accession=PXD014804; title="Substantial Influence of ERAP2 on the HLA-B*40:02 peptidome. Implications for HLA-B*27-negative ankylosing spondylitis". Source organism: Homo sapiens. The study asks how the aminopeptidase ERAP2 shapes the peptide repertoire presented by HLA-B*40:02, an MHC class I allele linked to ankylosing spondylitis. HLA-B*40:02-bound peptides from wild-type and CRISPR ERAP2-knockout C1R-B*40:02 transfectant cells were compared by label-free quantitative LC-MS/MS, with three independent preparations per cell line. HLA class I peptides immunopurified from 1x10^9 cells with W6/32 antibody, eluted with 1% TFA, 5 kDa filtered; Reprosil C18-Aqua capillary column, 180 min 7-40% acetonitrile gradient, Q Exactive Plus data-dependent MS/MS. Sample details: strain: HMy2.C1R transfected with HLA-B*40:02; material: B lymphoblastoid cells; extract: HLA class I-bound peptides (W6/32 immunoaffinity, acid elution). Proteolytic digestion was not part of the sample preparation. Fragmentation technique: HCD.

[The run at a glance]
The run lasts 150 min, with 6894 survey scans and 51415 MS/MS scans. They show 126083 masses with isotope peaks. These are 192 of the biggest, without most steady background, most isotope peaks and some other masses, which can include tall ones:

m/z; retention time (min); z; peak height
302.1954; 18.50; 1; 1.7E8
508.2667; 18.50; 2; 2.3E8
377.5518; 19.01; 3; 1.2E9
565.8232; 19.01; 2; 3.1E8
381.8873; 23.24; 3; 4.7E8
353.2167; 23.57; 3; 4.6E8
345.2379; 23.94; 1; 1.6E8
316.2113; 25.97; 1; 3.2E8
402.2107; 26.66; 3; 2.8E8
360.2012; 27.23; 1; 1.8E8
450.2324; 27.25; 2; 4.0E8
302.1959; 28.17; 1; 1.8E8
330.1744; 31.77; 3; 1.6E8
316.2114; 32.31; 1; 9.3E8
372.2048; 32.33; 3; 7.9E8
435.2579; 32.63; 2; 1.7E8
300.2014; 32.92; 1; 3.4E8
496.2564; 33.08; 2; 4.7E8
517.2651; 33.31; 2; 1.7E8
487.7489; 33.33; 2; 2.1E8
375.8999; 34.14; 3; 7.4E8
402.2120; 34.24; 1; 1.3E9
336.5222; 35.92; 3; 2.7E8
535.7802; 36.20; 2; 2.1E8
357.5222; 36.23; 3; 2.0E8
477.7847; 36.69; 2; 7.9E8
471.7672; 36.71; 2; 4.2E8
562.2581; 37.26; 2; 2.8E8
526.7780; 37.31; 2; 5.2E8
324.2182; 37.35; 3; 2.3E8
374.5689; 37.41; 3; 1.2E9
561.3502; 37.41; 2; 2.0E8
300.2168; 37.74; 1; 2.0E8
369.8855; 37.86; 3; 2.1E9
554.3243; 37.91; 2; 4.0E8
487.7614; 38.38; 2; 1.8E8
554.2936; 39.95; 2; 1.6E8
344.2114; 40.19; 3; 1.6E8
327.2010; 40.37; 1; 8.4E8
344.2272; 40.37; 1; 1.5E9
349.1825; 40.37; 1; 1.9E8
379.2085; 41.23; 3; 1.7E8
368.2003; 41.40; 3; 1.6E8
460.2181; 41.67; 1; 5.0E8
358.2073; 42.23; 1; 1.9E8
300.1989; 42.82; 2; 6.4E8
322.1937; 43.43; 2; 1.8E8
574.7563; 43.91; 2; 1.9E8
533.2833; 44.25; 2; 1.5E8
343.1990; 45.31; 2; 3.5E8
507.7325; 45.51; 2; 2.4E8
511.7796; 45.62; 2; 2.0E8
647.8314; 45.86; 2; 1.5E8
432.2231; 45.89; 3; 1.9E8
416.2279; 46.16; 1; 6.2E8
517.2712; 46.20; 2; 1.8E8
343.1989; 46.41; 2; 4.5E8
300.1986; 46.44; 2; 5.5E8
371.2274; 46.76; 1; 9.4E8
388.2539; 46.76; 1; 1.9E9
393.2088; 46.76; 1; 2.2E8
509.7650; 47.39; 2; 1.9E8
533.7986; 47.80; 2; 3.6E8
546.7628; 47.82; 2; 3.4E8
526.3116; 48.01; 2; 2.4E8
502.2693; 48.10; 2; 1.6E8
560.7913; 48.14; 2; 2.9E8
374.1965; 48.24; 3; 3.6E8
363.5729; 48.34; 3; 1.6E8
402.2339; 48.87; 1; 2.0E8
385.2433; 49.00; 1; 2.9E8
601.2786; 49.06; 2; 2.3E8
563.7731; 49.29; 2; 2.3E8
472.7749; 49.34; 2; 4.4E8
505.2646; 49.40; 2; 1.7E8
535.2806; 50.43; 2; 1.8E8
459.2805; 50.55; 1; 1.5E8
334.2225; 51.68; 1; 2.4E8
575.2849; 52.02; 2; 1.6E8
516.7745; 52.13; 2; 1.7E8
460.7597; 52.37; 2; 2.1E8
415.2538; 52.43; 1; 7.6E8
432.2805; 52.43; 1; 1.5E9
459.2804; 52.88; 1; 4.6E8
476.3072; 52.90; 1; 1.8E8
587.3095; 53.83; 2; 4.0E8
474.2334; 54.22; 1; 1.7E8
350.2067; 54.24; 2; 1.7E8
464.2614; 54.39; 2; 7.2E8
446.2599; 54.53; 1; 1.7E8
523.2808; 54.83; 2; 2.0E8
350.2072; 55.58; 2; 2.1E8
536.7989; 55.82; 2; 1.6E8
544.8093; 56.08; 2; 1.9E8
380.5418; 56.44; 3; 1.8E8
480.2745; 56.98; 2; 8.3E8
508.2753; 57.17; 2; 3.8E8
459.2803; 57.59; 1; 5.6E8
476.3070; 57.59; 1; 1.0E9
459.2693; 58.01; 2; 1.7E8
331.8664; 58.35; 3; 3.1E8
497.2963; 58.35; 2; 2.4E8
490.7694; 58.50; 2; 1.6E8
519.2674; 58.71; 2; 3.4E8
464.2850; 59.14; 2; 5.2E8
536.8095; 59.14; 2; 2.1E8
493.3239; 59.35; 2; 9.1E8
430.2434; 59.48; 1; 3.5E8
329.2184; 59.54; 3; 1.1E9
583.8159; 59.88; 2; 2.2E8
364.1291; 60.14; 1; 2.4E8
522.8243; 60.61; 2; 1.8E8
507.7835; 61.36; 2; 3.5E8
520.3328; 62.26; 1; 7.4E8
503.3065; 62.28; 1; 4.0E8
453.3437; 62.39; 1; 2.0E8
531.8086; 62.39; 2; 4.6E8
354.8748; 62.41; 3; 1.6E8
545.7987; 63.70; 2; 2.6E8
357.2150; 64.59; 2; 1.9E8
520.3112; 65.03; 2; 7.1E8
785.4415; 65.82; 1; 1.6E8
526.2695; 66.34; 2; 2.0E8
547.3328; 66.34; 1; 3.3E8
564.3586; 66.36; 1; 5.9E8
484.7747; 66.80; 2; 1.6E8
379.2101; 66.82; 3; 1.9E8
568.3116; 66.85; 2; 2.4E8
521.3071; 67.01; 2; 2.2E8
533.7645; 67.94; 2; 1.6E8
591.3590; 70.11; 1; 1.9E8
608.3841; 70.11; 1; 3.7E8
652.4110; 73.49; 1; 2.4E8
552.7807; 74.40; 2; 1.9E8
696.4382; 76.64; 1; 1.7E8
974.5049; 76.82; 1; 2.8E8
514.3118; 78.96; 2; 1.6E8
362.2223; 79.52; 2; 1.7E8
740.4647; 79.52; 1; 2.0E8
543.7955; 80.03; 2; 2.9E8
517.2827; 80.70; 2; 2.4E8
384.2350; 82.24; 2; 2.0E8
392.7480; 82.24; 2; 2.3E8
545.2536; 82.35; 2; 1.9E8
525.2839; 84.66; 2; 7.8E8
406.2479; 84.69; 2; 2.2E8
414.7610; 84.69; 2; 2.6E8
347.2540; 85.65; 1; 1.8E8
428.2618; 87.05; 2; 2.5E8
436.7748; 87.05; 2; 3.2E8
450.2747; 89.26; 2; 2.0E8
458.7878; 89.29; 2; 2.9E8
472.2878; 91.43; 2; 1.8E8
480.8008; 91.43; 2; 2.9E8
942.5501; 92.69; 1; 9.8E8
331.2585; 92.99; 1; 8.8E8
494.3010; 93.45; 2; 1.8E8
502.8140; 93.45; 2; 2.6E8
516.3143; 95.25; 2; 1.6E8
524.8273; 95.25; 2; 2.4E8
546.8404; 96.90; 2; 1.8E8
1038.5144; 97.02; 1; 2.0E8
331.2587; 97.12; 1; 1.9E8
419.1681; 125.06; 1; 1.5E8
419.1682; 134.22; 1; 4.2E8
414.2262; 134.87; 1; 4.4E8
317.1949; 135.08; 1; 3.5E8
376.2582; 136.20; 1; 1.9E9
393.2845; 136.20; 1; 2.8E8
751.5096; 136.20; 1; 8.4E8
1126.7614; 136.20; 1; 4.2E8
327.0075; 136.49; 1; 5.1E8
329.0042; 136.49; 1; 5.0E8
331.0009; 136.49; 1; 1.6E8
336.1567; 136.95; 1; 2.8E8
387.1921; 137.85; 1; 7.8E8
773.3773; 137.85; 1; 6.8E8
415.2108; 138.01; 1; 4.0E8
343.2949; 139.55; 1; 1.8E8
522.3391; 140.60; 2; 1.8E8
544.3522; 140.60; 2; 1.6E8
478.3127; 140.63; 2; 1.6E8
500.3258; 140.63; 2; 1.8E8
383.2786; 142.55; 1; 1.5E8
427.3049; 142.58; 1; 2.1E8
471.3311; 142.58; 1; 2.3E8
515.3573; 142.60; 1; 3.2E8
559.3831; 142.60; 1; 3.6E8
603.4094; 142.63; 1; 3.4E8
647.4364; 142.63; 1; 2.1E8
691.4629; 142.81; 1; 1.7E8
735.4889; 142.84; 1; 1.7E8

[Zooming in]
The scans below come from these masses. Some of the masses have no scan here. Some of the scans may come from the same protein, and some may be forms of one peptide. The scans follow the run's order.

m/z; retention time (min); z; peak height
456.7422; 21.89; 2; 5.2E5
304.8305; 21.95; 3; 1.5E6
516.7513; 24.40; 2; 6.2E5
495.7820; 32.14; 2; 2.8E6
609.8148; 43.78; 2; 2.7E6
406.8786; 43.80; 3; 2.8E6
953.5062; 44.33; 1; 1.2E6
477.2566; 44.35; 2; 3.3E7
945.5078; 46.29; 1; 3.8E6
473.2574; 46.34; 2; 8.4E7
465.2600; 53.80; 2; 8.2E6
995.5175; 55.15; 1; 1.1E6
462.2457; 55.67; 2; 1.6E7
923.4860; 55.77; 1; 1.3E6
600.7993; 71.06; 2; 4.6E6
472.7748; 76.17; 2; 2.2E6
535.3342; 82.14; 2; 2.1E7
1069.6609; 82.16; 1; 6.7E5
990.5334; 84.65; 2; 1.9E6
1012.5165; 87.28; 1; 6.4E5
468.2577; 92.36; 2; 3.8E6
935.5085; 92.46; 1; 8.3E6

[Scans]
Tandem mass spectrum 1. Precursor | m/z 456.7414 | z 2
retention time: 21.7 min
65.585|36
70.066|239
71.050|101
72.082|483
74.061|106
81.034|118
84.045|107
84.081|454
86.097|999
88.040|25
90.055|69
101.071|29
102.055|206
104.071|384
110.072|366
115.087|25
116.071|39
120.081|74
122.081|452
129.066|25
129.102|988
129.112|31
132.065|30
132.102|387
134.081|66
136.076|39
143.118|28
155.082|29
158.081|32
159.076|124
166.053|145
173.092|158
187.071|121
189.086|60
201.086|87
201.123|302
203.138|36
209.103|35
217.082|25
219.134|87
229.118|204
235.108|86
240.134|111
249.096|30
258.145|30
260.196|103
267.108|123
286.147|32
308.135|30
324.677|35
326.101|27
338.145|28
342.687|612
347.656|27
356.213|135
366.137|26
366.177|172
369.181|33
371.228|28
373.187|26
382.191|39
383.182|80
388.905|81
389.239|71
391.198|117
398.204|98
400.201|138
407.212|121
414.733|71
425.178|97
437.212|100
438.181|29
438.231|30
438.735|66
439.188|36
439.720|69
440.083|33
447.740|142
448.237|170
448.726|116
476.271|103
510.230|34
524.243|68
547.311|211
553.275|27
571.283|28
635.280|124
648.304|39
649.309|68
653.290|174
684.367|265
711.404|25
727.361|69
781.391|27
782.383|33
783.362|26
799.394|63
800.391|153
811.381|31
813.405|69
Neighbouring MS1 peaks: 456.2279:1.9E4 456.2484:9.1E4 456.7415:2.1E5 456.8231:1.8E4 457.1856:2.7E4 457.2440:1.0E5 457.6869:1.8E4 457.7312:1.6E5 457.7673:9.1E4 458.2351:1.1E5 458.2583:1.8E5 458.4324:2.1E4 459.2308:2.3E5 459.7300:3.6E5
Putative peptide: VEHASEKL (prob. 99%)
Protein: Mitofusin-2 (MFN2, O95140)
Ion assignments:
72.082: V immonium
84.045: E-H2O immonium
84.081: K-NH3 immonium
86.097: L/I immonium
102.055: E immonium
110.072: H immonium
132.102: y1
159.076: int. AS
189.086: int. SE-CO
201.123: a2
209.103: int. HA
217.082: int. SE
229.118: b2
240.134: int. EK-H2O
258.145: int. EK
260.196: y2
267.108: int. EH
338.145: int. EHA
342.687: y6^2
366.177: b3
371.228: y3-H2O
382.191: b7-H2O^2
389.239: y3
391.198: b7^2
398.204: y7-H2O^2
407.212: y7^2
425.178: int. EHAS
437.212: b4
447.740: p-H2O^2
476.271: y4
524.243: b5
547.311: y5
635.280: b6-H2O
653.290: b6
684.367: y6
781.391: b7
813.405: y7

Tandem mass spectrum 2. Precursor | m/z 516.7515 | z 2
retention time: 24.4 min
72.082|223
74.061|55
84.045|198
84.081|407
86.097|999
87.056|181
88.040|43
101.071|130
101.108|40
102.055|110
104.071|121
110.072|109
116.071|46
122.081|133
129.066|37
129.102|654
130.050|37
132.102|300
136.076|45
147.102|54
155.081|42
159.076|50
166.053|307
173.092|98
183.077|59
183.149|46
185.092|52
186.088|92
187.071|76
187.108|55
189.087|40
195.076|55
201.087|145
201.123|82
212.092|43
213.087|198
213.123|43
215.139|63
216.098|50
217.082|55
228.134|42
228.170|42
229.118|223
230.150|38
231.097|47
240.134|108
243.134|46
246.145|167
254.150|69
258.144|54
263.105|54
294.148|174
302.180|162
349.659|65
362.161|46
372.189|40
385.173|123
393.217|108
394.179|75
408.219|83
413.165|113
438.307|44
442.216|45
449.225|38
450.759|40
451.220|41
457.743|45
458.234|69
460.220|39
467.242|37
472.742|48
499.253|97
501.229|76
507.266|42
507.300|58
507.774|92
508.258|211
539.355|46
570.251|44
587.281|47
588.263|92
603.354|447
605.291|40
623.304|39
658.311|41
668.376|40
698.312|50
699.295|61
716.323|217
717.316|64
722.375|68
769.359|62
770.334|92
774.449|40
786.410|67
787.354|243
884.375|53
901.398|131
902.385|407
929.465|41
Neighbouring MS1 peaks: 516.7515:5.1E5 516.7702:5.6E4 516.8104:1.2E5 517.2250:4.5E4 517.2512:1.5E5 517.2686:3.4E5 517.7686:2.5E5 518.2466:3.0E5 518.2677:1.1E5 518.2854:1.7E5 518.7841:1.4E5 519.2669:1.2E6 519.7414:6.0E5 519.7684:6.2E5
Putative peptide: KENESQANL (prob. 99%)
Protein: EF-hand calcium-binding domain-containing protein 7 (EFCAB7, A8K855)
Ion assignments:
84.045: E-H2O immonium
84.081: K-NH3 immonium
86.097: L/I immonium
87.056: N immonium
101.071: Q immonium
101.108: a1
102.055: E immonium
132.102: y1
228.134: y2-H2O
229.118: y2-NH3
230.150: a2
240.134: b2-H2O
246.145: y2
258.144: b2
349.659: b6-H2O^2
372.189: b3
385.173: b7-H2O^2
394.179: b7^2
501.229: b4
570.251: b5-H2O
588.263: b5
698.312: b6-H2O
699.295: b6-NH3
716.323: b6
770.334: b7-NH3
787.354: b7
884.375: b8-NH3
901.398: b8

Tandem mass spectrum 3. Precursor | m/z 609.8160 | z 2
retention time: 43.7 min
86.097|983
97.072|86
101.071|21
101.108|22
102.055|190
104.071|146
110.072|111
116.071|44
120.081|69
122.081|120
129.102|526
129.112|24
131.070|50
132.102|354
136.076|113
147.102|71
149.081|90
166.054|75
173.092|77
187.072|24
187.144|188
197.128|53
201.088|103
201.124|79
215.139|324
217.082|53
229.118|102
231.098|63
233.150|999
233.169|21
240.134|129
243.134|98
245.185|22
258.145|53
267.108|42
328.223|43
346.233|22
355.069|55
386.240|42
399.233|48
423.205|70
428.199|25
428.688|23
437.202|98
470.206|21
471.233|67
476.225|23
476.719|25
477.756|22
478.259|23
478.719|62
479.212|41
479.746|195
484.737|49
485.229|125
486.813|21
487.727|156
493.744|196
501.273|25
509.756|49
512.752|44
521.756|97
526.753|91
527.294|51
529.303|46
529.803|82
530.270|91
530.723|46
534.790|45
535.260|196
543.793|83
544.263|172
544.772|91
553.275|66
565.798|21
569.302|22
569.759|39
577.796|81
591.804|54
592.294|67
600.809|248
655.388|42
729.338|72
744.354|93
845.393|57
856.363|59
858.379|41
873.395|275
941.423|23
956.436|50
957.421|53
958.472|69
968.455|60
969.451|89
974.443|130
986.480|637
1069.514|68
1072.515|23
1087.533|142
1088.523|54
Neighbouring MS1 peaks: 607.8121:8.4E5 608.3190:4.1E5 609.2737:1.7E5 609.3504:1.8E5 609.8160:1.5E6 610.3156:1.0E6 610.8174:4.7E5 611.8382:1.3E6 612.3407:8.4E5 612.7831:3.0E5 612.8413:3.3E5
Putative peptide: KEKDNEELTI (prob. 99%)
Protein: La-related protein 4 (LARP4, Q71RC2)
Ion assignments:
86.097: L/I immonium
101.108: a1
102.055: E immonium
132.102: y1
215.139: y2-H2O
233.150: y2
240.134: b2-H2O
243.134: int. EL
258.145: b2
328.223: y3-H2O
346.233: y3
386.240: b3
428.199: b7-H2O^2
428.688: b7-NH3^2
437.202: b7^2
484.737: b8-H2O^2
485.229: b8-NH3^2
493.744: b8^2
535.260: b9-H2O^2
544.263: b9^2
600.809: p-H2O^2
744.354: b6
856.363: b7-NH3
873.395: b7
969.451: b8-NH3
986.480: b8
1069.514: b9-H2O
1072.515: y9-H2O
1087.533: b9

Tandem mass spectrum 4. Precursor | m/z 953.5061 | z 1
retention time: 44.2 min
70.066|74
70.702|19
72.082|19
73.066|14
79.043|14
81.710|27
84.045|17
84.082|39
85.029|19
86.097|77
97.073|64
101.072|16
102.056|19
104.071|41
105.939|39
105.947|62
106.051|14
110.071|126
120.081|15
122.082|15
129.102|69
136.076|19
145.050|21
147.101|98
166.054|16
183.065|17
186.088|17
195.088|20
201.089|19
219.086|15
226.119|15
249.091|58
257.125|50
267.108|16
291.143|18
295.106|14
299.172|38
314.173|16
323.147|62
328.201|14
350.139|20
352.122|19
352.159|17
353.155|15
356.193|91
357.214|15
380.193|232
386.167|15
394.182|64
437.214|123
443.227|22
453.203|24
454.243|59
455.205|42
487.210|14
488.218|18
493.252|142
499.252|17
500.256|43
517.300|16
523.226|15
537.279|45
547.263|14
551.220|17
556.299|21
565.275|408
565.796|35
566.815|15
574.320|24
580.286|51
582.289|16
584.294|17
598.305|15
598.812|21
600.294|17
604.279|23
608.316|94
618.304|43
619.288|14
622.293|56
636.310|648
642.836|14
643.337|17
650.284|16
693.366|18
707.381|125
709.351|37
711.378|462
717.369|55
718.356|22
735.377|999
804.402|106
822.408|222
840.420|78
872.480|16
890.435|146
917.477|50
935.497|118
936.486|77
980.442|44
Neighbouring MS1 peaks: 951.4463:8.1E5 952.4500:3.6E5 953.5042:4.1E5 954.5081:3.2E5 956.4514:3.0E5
Putative peptide: IEHGQAVSL (prob. 99%)
Protein: Erbin (ERBIN, Q96RT1)
Ion assignments:
72.082: V immonium
84.045: E-H2O immonium
86.097: L/I immonium
101.072: Q immonium
102.056: E immonium
110.071: H immonium
186.088: int. GQ
195.088: int. HG
257.125: int. GQA
267.108: int. EH
299.172: int. QAV
323.147: int. HGQ
356.193: int. GQAV
380.193: b3
394.182: int. HGQA
437.214: b4
517.300: y5
537.279: a5
547.263: b5-H2O
565.275: b5
574.320: y6
608.316: a6
618.304: b6-H2O
619.288: b6-NH3
636.310: b6
693.366: y7-H2O
707.381: a7
711.378: y7
717.369: b7-H2O
718.356: b7-NH3
735.377: b7
804.402: b8-H2O
822.408: b8
840.420: y8
935.497: p-H2O
936.486: p-NH3

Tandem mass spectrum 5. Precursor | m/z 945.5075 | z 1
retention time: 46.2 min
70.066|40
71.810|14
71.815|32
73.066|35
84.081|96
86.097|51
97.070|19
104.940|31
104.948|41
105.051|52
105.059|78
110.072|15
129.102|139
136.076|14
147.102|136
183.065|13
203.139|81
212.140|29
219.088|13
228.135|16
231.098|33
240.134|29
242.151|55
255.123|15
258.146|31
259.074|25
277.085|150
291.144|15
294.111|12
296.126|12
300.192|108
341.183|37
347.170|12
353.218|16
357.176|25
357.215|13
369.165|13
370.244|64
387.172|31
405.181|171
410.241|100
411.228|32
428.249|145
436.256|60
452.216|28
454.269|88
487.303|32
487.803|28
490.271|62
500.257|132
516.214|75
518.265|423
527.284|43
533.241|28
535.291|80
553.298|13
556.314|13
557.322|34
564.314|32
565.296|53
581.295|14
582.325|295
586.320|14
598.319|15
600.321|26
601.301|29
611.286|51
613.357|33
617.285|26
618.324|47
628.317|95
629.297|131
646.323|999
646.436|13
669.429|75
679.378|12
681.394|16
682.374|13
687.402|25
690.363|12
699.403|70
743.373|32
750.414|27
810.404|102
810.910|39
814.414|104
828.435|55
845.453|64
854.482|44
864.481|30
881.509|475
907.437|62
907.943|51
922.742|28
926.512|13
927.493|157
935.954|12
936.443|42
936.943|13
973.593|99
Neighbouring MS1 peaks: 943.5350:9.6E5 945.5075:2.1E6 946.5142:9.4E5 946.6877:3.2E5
Putative peptide: M(+15.99)EKIQPAL (prob. 99%)
Protein: Prefoldin subunit 5 (PFDN5, Q99471)
Ion assignments:
70.066: P immonium
84.081: K-NH3 immonium
86.097: L/I immonium
203.139: y2
240.134: int. EK-H2O
242.151: int. IQ
258.146: int. EK
277.085: b2
300.192: y3
341.183: b3-CH4SO
370.244: int. KIQ
405.181: b3
410.241: y4-H2O
411.228: y4-NH3
428.249: y4
454.269: b4-CH4SO
490.271: a4
500.257: b4-H2O
518.265: b4
582.325: b5-CH4SO
618.324: a5
628.317: b5-H2O
629.297: b5-NH3
646.323: b5
669.429: y6
679.378: b6-CH4SO
743.373: b6
750.414: b7-CH4SO
814.414: b7
881.509: p-CH4SO
927.493: p-H2O

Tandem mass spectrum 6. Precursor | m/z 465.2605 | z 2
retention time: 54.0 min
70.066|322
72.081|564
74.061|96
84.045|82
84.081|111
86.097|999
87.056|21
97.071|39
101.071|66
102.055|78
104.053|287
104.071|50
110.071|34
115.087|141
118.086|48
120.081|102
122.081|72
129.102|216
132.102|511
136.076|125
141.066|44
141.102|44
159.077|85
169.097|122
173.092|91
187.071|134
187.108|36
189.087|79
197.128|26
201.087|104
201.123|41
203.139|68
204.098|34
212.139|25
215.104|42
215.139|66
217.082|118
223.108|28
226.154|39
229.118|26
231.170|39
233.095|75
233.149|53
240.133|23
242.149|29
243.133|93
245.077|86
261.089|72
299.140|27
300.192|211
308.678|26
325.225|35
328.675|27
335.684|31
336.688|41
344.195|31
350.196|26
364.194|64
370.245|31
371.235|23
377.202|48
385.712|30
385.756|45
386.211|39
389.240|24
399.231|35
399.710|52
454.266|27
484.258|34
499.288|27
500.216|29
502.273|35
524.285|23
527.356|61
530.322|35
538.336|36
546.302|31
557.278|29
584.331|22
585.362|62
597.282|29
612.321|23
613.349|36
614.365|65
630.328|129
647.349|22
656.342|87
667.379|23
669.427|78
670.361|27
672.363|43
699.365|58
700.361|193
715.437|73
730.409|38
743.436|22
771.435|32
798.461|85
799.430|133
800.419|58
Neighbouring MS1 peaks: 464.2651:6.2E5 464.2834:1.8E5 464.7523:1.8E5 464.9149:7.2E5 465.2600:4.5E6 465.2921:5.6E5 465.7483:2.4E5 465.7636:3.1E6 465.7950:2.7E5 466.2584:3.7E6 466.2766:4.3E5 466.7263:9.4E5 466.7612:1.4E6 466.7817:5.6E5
Compared with scan 5, this peptide measures about 15.99 Da lighter. Recurring here: scan 5's y2, y3 and y6. Shifted by that mass: that scan's b2 to 261.089, b4 to 502.273, b5 to 630.328.
Putative peptide: MEKIQPAL (prob. 99%)
Protein: Prefoldin subunit 5 (PFDN5, Q99471)
Ion assignments:
70.066: P immonium
84.045: E-H2O immonium
84.081: K-NH3 immonium
86.097: L/I immonium
101.071: Q immonium
102.055: E immonium
104.053: M immonium
132.102: y1
203.139: y2
233.095: a2
261.089: b2
300.192: y3
364.194: b6^2
370.245: int. KIQ
399.710: b7^2
484.258: b4-H2O
499.288: int. EKIQ
502.273: b4
612.321: b5-H2O
630.328: b5
669.427: y6
798.461: y7

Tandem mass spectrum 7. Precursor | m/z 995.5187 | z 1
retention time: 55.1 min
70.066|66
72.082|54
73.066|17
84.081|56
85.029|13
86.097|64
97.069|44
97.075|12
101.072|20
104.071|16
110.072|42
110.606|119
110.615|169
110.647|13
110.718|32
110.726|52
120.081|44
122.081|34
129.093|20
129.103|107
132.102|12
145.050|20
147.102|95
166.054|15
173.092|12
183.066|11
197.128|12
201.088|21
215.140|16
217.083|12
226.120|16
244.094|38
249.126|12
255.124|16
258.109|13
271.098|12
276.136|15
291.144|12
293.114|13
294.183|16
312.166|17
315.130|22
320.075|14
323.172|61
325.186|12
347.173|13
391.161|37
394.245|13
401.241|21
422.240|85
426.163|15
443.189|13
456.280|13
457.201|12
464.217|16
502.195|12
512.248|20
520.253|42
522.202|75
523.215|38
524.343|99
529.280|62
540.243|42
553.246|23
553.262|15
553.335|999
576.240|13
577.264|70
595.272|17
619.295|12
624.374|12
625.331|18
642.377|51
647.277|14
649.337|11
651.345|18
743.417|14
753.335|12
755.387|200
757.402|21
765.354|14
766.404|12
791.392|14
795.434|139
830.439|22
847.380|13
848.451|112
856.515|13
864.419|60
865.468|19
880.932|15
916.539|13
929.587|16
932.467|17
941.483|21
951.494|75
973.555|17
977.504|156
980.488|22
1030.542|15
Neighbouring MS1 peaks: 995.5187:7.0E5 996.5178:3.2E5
Putative peptide: QEGQPPQVL (prob. 95%)
Protein: Protein arginine N-methyltransferase 2 (PRMT2, P55345)
Ion assignments:
70.066: P immonium
72.082: V immonium
86.097: L/I immonium
101.072: a1
132.102: y1
258.109: b2
315.130: b3
323.172: int. QPP
325.186: int. PQV
422.240: int. PPQV
426.163: b4-NH3
443.189: b4
456.280: y4
512.248: a5
523.215: b5-NH3
540.243: b5
553.335: y5
765.354: b7
864.419: b8
977.504: p-H2O

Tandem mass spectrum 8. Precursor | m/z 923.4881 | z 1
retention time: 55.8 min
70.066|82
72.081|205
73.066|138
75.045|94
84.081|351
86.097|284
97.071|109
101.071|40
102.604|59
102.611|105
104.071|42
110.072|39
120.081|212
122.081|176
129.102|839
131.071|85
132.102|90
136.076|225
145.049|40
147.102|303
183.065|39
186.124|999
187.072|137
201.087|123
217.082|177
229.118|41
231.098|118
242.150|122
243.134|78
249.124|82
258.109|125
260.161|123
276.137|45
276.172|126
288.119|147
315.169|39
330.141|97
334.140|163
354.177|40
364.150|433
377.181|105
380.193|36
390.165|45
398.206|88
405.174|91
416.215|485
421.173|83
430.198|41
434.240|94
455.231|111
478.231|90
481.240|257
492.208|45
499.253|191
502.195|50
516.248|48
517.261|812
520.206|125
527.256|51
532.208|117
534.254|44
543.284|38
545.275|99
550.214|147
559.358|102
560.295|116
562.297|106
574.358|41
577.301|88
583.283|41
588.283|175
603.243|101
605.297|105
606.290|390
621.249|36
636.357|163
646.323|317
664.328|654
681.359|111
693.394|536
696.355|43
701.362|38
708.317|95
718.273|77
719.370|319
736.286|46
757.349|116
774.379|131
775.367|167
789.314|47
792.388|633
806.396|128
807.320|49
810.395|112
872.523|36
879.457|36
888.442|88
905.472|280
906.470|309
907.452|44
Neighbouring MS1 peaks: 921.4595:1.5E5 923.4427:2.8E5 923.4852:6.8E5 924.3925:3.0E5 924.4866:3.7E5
Putative peptide: TEGKTFQL (prob. 99%)
Protein: Glycine--tRNA ligase (GARS1, P41250)
Ion assignments:
84.081: K-NH3 immonium
86.097: L/I immonium
101.071: Q immonium
120.081: F immonium
132.102: y1
231.098: b2
242.150: y2-H2O
260.161: y2
288.119: b3
315.169: int. EGK
377.181: int. TFQ
398.206: b4-H2O
416.215: b4
434.240: int. GKTF
499.253: b5-H2O
517.261: b5
646.323: b6-H2O
664.328: b6
693.394: y6
774.379: b7-H2O
775.367: b7-NH3
792.388: b7
905.472: p-H2O
906.470: p-H2O 13C

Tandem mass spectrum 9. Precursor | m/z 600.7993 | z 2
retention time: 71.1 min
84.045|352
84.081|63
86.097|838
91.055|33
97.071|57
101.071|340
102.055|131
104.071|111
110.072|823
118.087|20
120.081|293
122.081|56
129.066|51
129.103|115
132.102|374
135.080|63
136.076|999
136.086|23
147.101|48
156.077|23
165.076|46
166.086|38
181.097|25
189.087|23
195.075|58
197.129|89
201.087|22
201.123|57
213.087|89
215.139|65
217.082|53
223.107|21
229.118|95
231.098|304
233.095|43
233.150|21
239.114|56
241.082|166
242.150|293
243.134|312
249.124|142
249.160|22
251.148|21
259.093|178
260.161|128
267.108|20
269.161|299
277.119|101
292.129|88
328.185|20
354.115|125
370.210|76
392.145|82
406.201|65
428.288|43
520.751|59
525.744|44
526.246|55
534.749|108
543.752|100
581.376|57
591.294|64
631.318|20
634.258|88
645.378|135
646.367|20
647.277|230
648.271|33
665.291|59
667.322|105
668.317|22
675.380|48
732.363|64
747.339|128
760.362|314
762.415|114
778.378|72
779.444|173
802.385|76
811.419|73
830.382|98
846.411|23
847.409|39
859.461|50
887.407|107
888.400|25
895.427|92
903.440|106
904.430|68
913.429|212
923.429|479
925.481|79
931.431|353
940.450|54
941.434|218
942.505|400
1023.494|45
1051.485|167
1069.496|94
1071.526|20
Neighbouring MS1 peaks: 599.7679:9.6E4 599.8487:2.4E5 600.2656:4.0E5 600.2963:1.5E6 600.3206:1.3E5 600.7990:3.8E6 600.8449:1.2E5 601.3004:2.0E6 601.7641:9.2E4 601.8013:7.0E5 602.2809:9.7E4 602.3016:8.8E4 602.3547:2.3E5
Putative peptide: EEYSRLYQL (prob. 99%)
Protein: Ubiquitin carboxyl-terminal hydrolase 28 (USP28, Q96RU2)
Ion assignments:
84.045: E-H2O immonium
86.097: L/I immonium
101.071: Q immonium
102.055: a1
132.102: y1
136.076: Y immonium
231.098: a2
241.082: b2-H2O
242.150: y2-H2O
243.134: y2-NH3
259.093: b2
260.161: y2
292.129: int. YQ
406.201: y3-NH3
526.246: b8-H2O^2
647.277: b5-H2O
665.291: b5
675.380: y5-NH3
760.362: b6-H2O
762.415: y6-NH3
778.378: b6
779.444: y6
923.429: b7-H2O
925.481: y7-NH3
941.434: b7
942.505: y7
1051.485: b8-H2O
1069.496: b8

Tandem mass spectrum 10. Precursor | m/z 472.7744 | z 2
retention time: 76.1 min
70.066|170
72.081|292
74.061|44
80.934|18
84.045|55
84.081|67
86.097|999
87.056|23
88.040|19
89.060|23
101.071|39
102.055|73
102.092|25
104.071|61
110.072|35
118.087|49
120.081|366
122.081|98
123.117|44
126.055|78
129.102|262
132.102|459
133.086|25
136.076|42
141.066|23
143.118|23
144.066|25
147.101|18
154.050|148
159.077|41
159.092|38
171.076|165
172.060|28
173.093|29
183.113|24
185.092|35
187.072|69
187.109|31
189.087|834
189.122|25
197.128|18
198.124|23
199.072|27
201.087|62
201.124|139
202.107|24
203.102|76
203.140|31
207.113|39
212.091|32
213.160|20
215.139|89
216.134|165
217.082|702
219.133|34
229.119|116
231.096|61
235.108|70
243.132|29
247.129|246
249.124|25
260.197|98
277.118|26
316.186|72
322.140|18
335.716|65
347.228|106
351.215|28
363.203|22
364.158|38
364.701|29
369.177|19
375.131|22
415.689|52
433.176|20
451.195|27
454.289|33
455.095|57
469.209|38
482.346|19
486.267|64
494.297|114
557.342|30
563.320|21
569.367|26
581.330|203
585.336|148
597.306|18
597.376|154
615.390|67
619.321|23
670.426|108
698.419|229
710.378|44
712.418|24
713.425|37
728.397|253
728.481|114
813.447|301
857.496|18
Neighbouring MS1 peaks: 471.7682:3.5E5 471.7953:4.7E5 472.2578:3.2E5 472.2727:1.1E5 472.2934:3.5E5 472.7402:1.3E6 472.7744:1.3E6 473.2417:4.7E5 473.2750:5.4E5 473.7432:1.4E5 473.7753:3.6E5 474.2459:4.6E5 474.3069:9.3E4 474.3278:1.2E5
Putative peptide: TDLRVIDL (prob. 75%); or SELRVLDI (prob. 5%); or SELRVIDL (prob. 5%); or another sequence or form (prob. 15%)
Protein: SAFB-like transcription modulator (SLTM, Q9NWH9), if the peptide is right
Ion assignments for the first candidate:
72.081: V immonium
74.061: a1
86.097: L/I immonium
88.040: D immonium
132.102: y1
189.087: a2
199.072: b2-H2O
213.160: int. VI
217.082: b2
229.119: y2-H2O
247.129: y2
482.346: int. LRVI
486.267: b4
557.342: a5
585.336: b5
597.376: y5-H2O
670.426: a6
698.419: b6
813.447: b7
Probably co-isolated: SEFSFSKL (2+), giving y2 260.197, y3 347.228, y4 494.297, y5 581.330, y6 728.397

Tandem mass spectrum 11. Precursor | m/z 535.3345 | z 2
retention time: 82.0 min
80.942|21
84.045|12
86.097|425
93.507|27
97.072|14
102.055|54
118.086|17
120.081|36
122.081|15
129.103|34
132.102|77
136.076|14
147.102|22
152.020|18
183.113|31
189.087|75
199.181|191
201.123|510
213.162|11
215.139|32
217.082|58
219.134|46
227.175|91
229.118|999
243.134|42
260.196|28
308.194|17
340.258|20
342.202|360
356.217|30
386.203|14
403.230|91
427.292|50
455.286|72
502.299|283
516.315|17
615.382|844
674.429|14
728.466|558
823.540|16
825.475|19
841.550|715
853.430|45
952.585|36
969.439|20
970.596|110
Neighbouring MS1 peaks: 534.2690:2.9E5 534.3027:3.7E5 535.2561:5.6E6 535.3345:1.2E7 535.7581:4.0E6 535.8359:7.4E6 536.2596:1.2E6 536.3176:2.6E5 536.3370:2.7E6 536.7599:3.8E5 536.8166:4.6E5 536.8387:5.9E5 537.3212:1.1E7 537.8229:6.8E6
Putative peptide: VELIIVREV (prob. 99%)
Protein: Erbin (ERBIN, Q96RT1)
Ion assignments:
84.045: E-H2O immonium
86.097: L/I immonium
102.055: E immonium
118.086: y1
199.181: int. LI-CO
201.123: a2
213.162: int. IV
215.139: int. EL-CO
227.175: int. LI
229.118: b2
243.134: int. EL
308.194: y5^2
340.258: int. LII
342.202: b3
356.217: int. ELI
386.203: y3-NH3
403.230: y3
427.292: a4
455.286: b4
502.299: y4
615.382: y5
728.466: y6
823.540: b7
841.550: y7
952.585: b8
970.596: y8

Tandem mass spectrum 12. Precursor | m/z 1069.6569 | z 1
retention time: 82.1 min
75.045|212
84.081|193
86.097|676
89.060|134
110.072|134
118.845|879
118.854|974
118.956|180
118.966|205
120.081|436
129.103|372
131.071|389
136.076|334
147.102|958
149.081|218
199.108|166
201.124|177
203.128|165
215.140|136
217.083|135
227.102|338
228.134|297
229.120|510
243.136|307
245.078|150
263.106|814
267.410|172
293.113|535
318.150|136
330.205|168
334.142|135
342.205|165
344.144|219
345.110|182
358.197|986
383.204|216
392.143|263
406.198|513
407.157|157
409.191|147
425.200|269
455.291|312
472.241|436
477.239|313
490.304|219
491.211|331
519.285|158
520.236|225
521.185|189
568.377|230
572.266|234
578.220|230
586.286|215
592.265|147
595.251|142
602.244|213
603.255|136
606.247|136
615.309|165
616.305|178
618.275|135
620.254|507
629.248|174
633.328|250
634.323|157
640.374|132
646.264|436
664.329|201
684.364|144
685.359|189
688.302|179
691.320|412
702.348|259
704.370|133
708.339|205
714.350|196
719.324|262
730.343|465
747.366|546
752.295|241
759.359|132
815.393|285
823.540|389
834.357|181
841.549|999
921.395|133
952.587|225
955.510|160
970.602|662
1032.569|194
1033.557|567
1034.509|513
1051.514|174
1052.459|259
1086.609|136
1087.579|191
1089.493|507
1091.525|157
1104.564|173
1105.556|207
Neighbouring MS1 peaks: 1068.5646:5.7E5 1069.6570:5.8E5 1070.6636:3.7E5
The same neutral mass as scan 11, at another charge and at about the same time. Shared peaks include that scan's b2, b3, b4, b7, b8, y7 and y8.
Putative peptide: VELIIVREV (prob. 90%)
Protein: Erbin (ERBIN, Q96RT1)
Ion assignments:
86.097: L/I immonium
201.124: a2
229.120: b2
342.205: b3
455.291: b4
568.377: b5
823.540: b7
841.549: y7
952.587: b8
970.602: y8

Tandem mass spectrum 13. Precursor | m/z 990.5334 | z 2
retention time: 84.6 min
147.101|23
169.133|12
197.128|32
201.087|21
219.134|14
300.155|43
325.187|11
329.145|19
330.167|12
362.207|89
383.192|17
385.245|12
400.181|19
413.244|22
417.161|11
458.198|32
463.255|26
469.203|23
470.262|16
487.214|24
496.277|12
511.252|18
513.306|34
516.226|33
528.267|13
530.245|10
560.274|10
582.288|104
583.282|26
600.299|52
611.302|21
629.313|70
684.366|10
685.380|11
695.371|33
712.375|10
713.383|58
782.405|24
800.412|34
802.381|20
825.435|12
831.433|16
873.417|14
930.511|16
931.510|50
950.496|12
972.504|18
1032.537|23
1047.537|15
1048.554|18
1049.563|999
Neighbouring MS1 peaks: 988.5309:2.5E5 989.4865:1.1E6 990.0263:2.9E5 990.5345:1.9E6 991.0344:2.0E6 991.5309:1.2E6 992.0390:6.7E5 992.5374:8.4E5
Putative peptide: none found

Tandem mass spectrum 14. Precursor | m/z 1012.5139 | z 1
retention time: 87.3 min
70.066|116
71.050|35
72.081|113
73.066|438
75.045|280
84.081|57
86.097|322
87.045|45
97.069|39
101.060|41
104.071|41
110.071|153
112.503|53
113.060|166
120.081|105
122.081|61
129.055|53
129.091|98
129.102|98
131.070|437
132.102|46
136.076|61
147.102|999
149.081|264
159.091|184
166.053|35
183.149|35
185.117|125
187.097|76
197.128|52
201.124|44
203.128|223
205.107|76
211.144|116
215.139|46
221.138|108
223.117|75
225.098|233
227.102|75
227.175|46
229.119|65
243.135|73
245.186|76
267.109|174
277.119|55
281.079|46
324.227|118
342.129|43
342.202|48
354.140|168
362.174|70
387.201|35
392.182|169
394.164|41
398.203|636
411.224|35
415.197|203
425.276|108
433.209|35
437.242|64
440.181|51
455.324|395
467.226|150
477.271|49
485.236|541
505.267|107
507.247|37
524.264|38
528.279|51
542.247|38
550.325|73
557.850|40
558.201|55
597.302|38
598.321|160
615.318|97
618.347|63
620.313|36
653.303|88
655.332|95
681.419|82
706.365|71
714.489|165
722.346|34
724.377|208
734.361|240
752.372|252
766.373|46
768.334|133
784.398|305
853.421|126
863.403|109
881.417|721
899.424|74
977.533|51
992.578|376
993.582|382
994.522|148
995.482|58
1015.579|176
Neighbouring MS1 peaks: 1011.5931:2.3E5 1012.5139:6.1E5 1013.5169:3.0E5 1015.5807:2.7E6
Putative peptide: LDWLSHEL (prob. 99%)
Protein: ADP-ribosylation factor 5 (ARF5, P84085)
Ion assignments:
86.097: L/I immonium
110.071: H immonium
132.102: y1
159.091: W immonium
201.124: a2
229.119: b2
243.135: y2-H2O
354.140: int. SHE
387.201: a3
398.203: y3
415.197: b3
467.226: y4-H2O
485.236: y4
524.264: int. WLSH
528.279: b4
597.302: b5-H2O
598.321: y5
615.318: b5
724.377: a6
734.361: b6-H2O
752.372: b6
784.398: y6
853.421: a7
863.403: b7-H2O
881.417: b7
899.424: y7
995.482: p-NH3

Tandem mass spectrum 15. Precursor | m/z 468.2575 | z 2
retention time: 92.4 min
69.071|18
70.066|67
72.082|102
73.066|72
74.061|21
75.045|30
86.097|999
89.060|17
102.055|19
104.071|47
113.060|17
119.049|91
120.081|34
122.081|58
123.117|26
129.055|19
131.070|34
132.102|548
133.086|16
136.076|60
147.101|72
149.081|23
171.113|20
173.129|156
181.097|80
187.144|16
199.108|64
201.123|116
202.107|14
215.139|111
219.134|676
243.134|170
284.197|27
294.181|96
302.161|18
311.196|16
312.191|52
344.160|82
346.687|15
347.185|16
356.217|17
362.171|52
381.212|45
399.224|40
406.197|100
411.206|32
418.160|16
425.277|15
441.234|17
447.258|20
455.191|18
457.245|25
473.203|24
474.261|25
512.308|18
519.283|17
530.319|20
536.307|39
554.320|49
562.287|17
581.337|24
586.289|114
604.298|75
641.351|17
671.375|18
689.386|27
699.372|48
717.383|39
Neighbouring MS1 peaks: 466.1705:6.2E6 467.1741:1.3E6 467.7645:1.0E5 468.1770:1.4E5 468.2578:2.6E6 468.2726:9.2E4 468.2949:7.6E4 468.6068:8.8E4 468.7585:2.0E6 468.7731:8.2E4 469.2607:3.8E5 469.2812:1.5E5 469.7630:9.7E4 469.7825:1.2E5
Putative peptide: LEYPTISL (prob. 99%)
Protein: Methylosome subunit pICln (CLNS1A, P54105)
Ion assignments:
70.066: P immonium
74.061: T immonium
86.097: L/I immonium
102.055: E immonium
132.102: y1
136.076: Y immonium
171.113: int. PT-CO
181.097: int. PT-H2O
199.108: int. PT
201.123: y2-H2O
215.139: a2
219.134: y2
243.134: b2
294.181: int. PTI-H2O
312.191: int. PTI
344.160: int. YPT-H2O
362.171: int. YPT
399.224: int. PTIS
406.197: b3
512.308: y5-H2O
530.319: y5
586.289: b5-H2O
604.298: b5
689.386: a6
699.372: b6-H2O
717.383: b6

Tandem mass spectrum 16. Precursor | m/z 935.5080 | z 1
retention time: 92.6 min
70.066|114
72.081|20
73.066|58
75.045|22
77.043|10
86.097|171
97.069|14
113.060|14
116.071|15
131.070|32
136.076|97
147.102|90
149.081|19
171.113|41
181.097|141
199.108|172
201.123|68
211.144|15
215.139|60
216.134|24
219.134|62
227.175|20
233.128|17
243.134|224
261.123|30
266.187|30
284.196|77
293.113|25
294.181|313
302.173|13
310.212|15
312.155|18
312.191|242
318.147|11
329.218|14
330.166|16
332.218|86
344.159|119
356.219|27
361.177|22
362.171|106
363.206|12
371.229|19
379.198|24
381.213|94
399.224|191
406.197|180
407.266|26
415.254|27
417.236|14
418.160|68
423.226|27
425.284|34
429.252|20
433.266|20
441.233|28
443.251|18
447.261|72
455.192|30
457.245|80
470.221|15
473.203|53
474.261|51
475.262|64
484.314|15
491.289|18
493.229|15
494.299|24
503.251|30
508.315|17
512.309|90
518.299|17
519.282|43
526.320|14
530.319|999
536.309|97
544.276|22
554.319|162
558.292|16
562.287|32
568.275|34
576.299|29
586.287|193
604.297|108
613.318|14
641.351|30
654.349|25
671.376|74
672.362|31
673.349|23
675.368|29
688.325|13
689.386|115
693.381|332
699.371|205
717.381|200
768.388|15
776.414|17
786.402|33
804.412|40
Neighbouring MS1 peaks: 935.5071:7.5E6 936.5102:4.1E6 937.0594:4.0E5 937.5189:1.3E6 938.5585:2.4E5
Same neutral mass as scan 15, in a different charge state and at about the same time. Shared peaks include that scan's b2, b3, b5, b6, y2 and y5.
Putative peptide: LEYPTISL (prob. 99%)
Protein: Methylosome subunit pICln (CLNS1A, P54105)
Ion assignments:
70.066: P immonium
86.097: L/I immonium
136.076: Y immonium
171.113: int. PT-CO
181.097: int. PT-H2O
199.108: int. PT
201.123: y2-H2O
215.139: a2
219.134: y2
233.128: int. YP-CO
243.134: b2
261.123: int. YP
293.113: int. EY
294.181: int. PTI-H2O
302.173: int. TIS
312.191: int. PTI
332.218: y3
344.159: int. YPT-H2O
362.171: int. YPT
399.224: int. PTIS
406.197: b3
415.254: y4-H2O
433.266: y4
503.251: b4
512.309: y5-H2O
530.319: y5
576.299: a5
586.287: b5-H2O
604.297: b5
675.368: y6-H2O
689.386: a6
693.381: y6
699.371: b6-H2O
717.381: b6
776.414: a7
786.402: b7-H2O
804.412: b7

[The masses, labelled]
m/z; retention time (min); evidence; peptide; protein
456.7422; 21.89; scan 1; VEHASEKL; MFN2
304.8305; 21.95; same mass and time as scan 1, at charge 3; VEHASEKL; MFN2
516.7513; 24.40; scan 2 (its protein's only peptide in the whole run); KENESQANL; EFCAB7 (rests on one peptide)
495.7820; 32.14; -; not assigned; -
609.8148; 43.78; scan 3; KEKDNEELTI; LARP4
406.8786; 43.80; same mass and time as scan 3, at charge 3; KEKDNEELTI; LARP4
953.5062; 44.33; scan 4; IEHGQAVSL; ERBIN
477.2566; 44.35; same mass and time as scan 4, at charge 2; IEHGQAVSL; ERBIN
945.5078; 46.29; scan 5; M(+15.99)EKIQPAL; PFDN5
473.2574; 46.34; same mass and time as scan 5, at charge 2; M(+15.99)EKIQPAL; PFDN5
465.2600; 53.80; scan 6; MEKIQPAL; PFDN5
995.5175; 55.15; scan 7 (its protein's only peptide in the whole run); QEGQPPQVL; PRMT2 (rests on one peptide)
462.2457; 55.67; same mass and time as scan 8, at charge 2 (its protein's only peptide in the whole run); TEGKTFQL; GARS1 (rests on one peptide)
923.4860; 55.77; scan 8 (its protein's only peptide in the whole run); TEGKTFQL; GARS1 (rests on one peptide)
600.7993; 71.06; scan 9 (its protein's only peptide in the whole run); EEYSRLYQL; USP28 (rests on one peptide)
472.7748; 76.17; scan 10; TDLRVIDL (uncertain); SLTM, if the peptide is right
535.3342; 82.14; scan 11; VELIIVREV; ERBIN
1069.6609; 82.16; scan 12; VELIIVREV; ERBIN
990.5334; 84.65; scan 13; not assigned; -
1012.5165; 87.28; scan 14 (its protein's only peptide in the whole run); LDWLSHEL; ARF5 (rests on one peptide)
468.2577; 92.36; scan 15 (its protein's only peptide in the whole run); LEYPTISL; CLNS1A (rests on one peptide)
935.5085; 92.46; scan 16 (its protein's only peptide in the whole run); LEYPTISL; CLNS1A (rests on one peptide)

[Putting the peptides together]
- Scans 4, 11 and 12: 2 peptides of Erbin (ERBIN, Q96RT1). These scans cover residues 1386-1394 and 1402-1410 of its 1412 residues.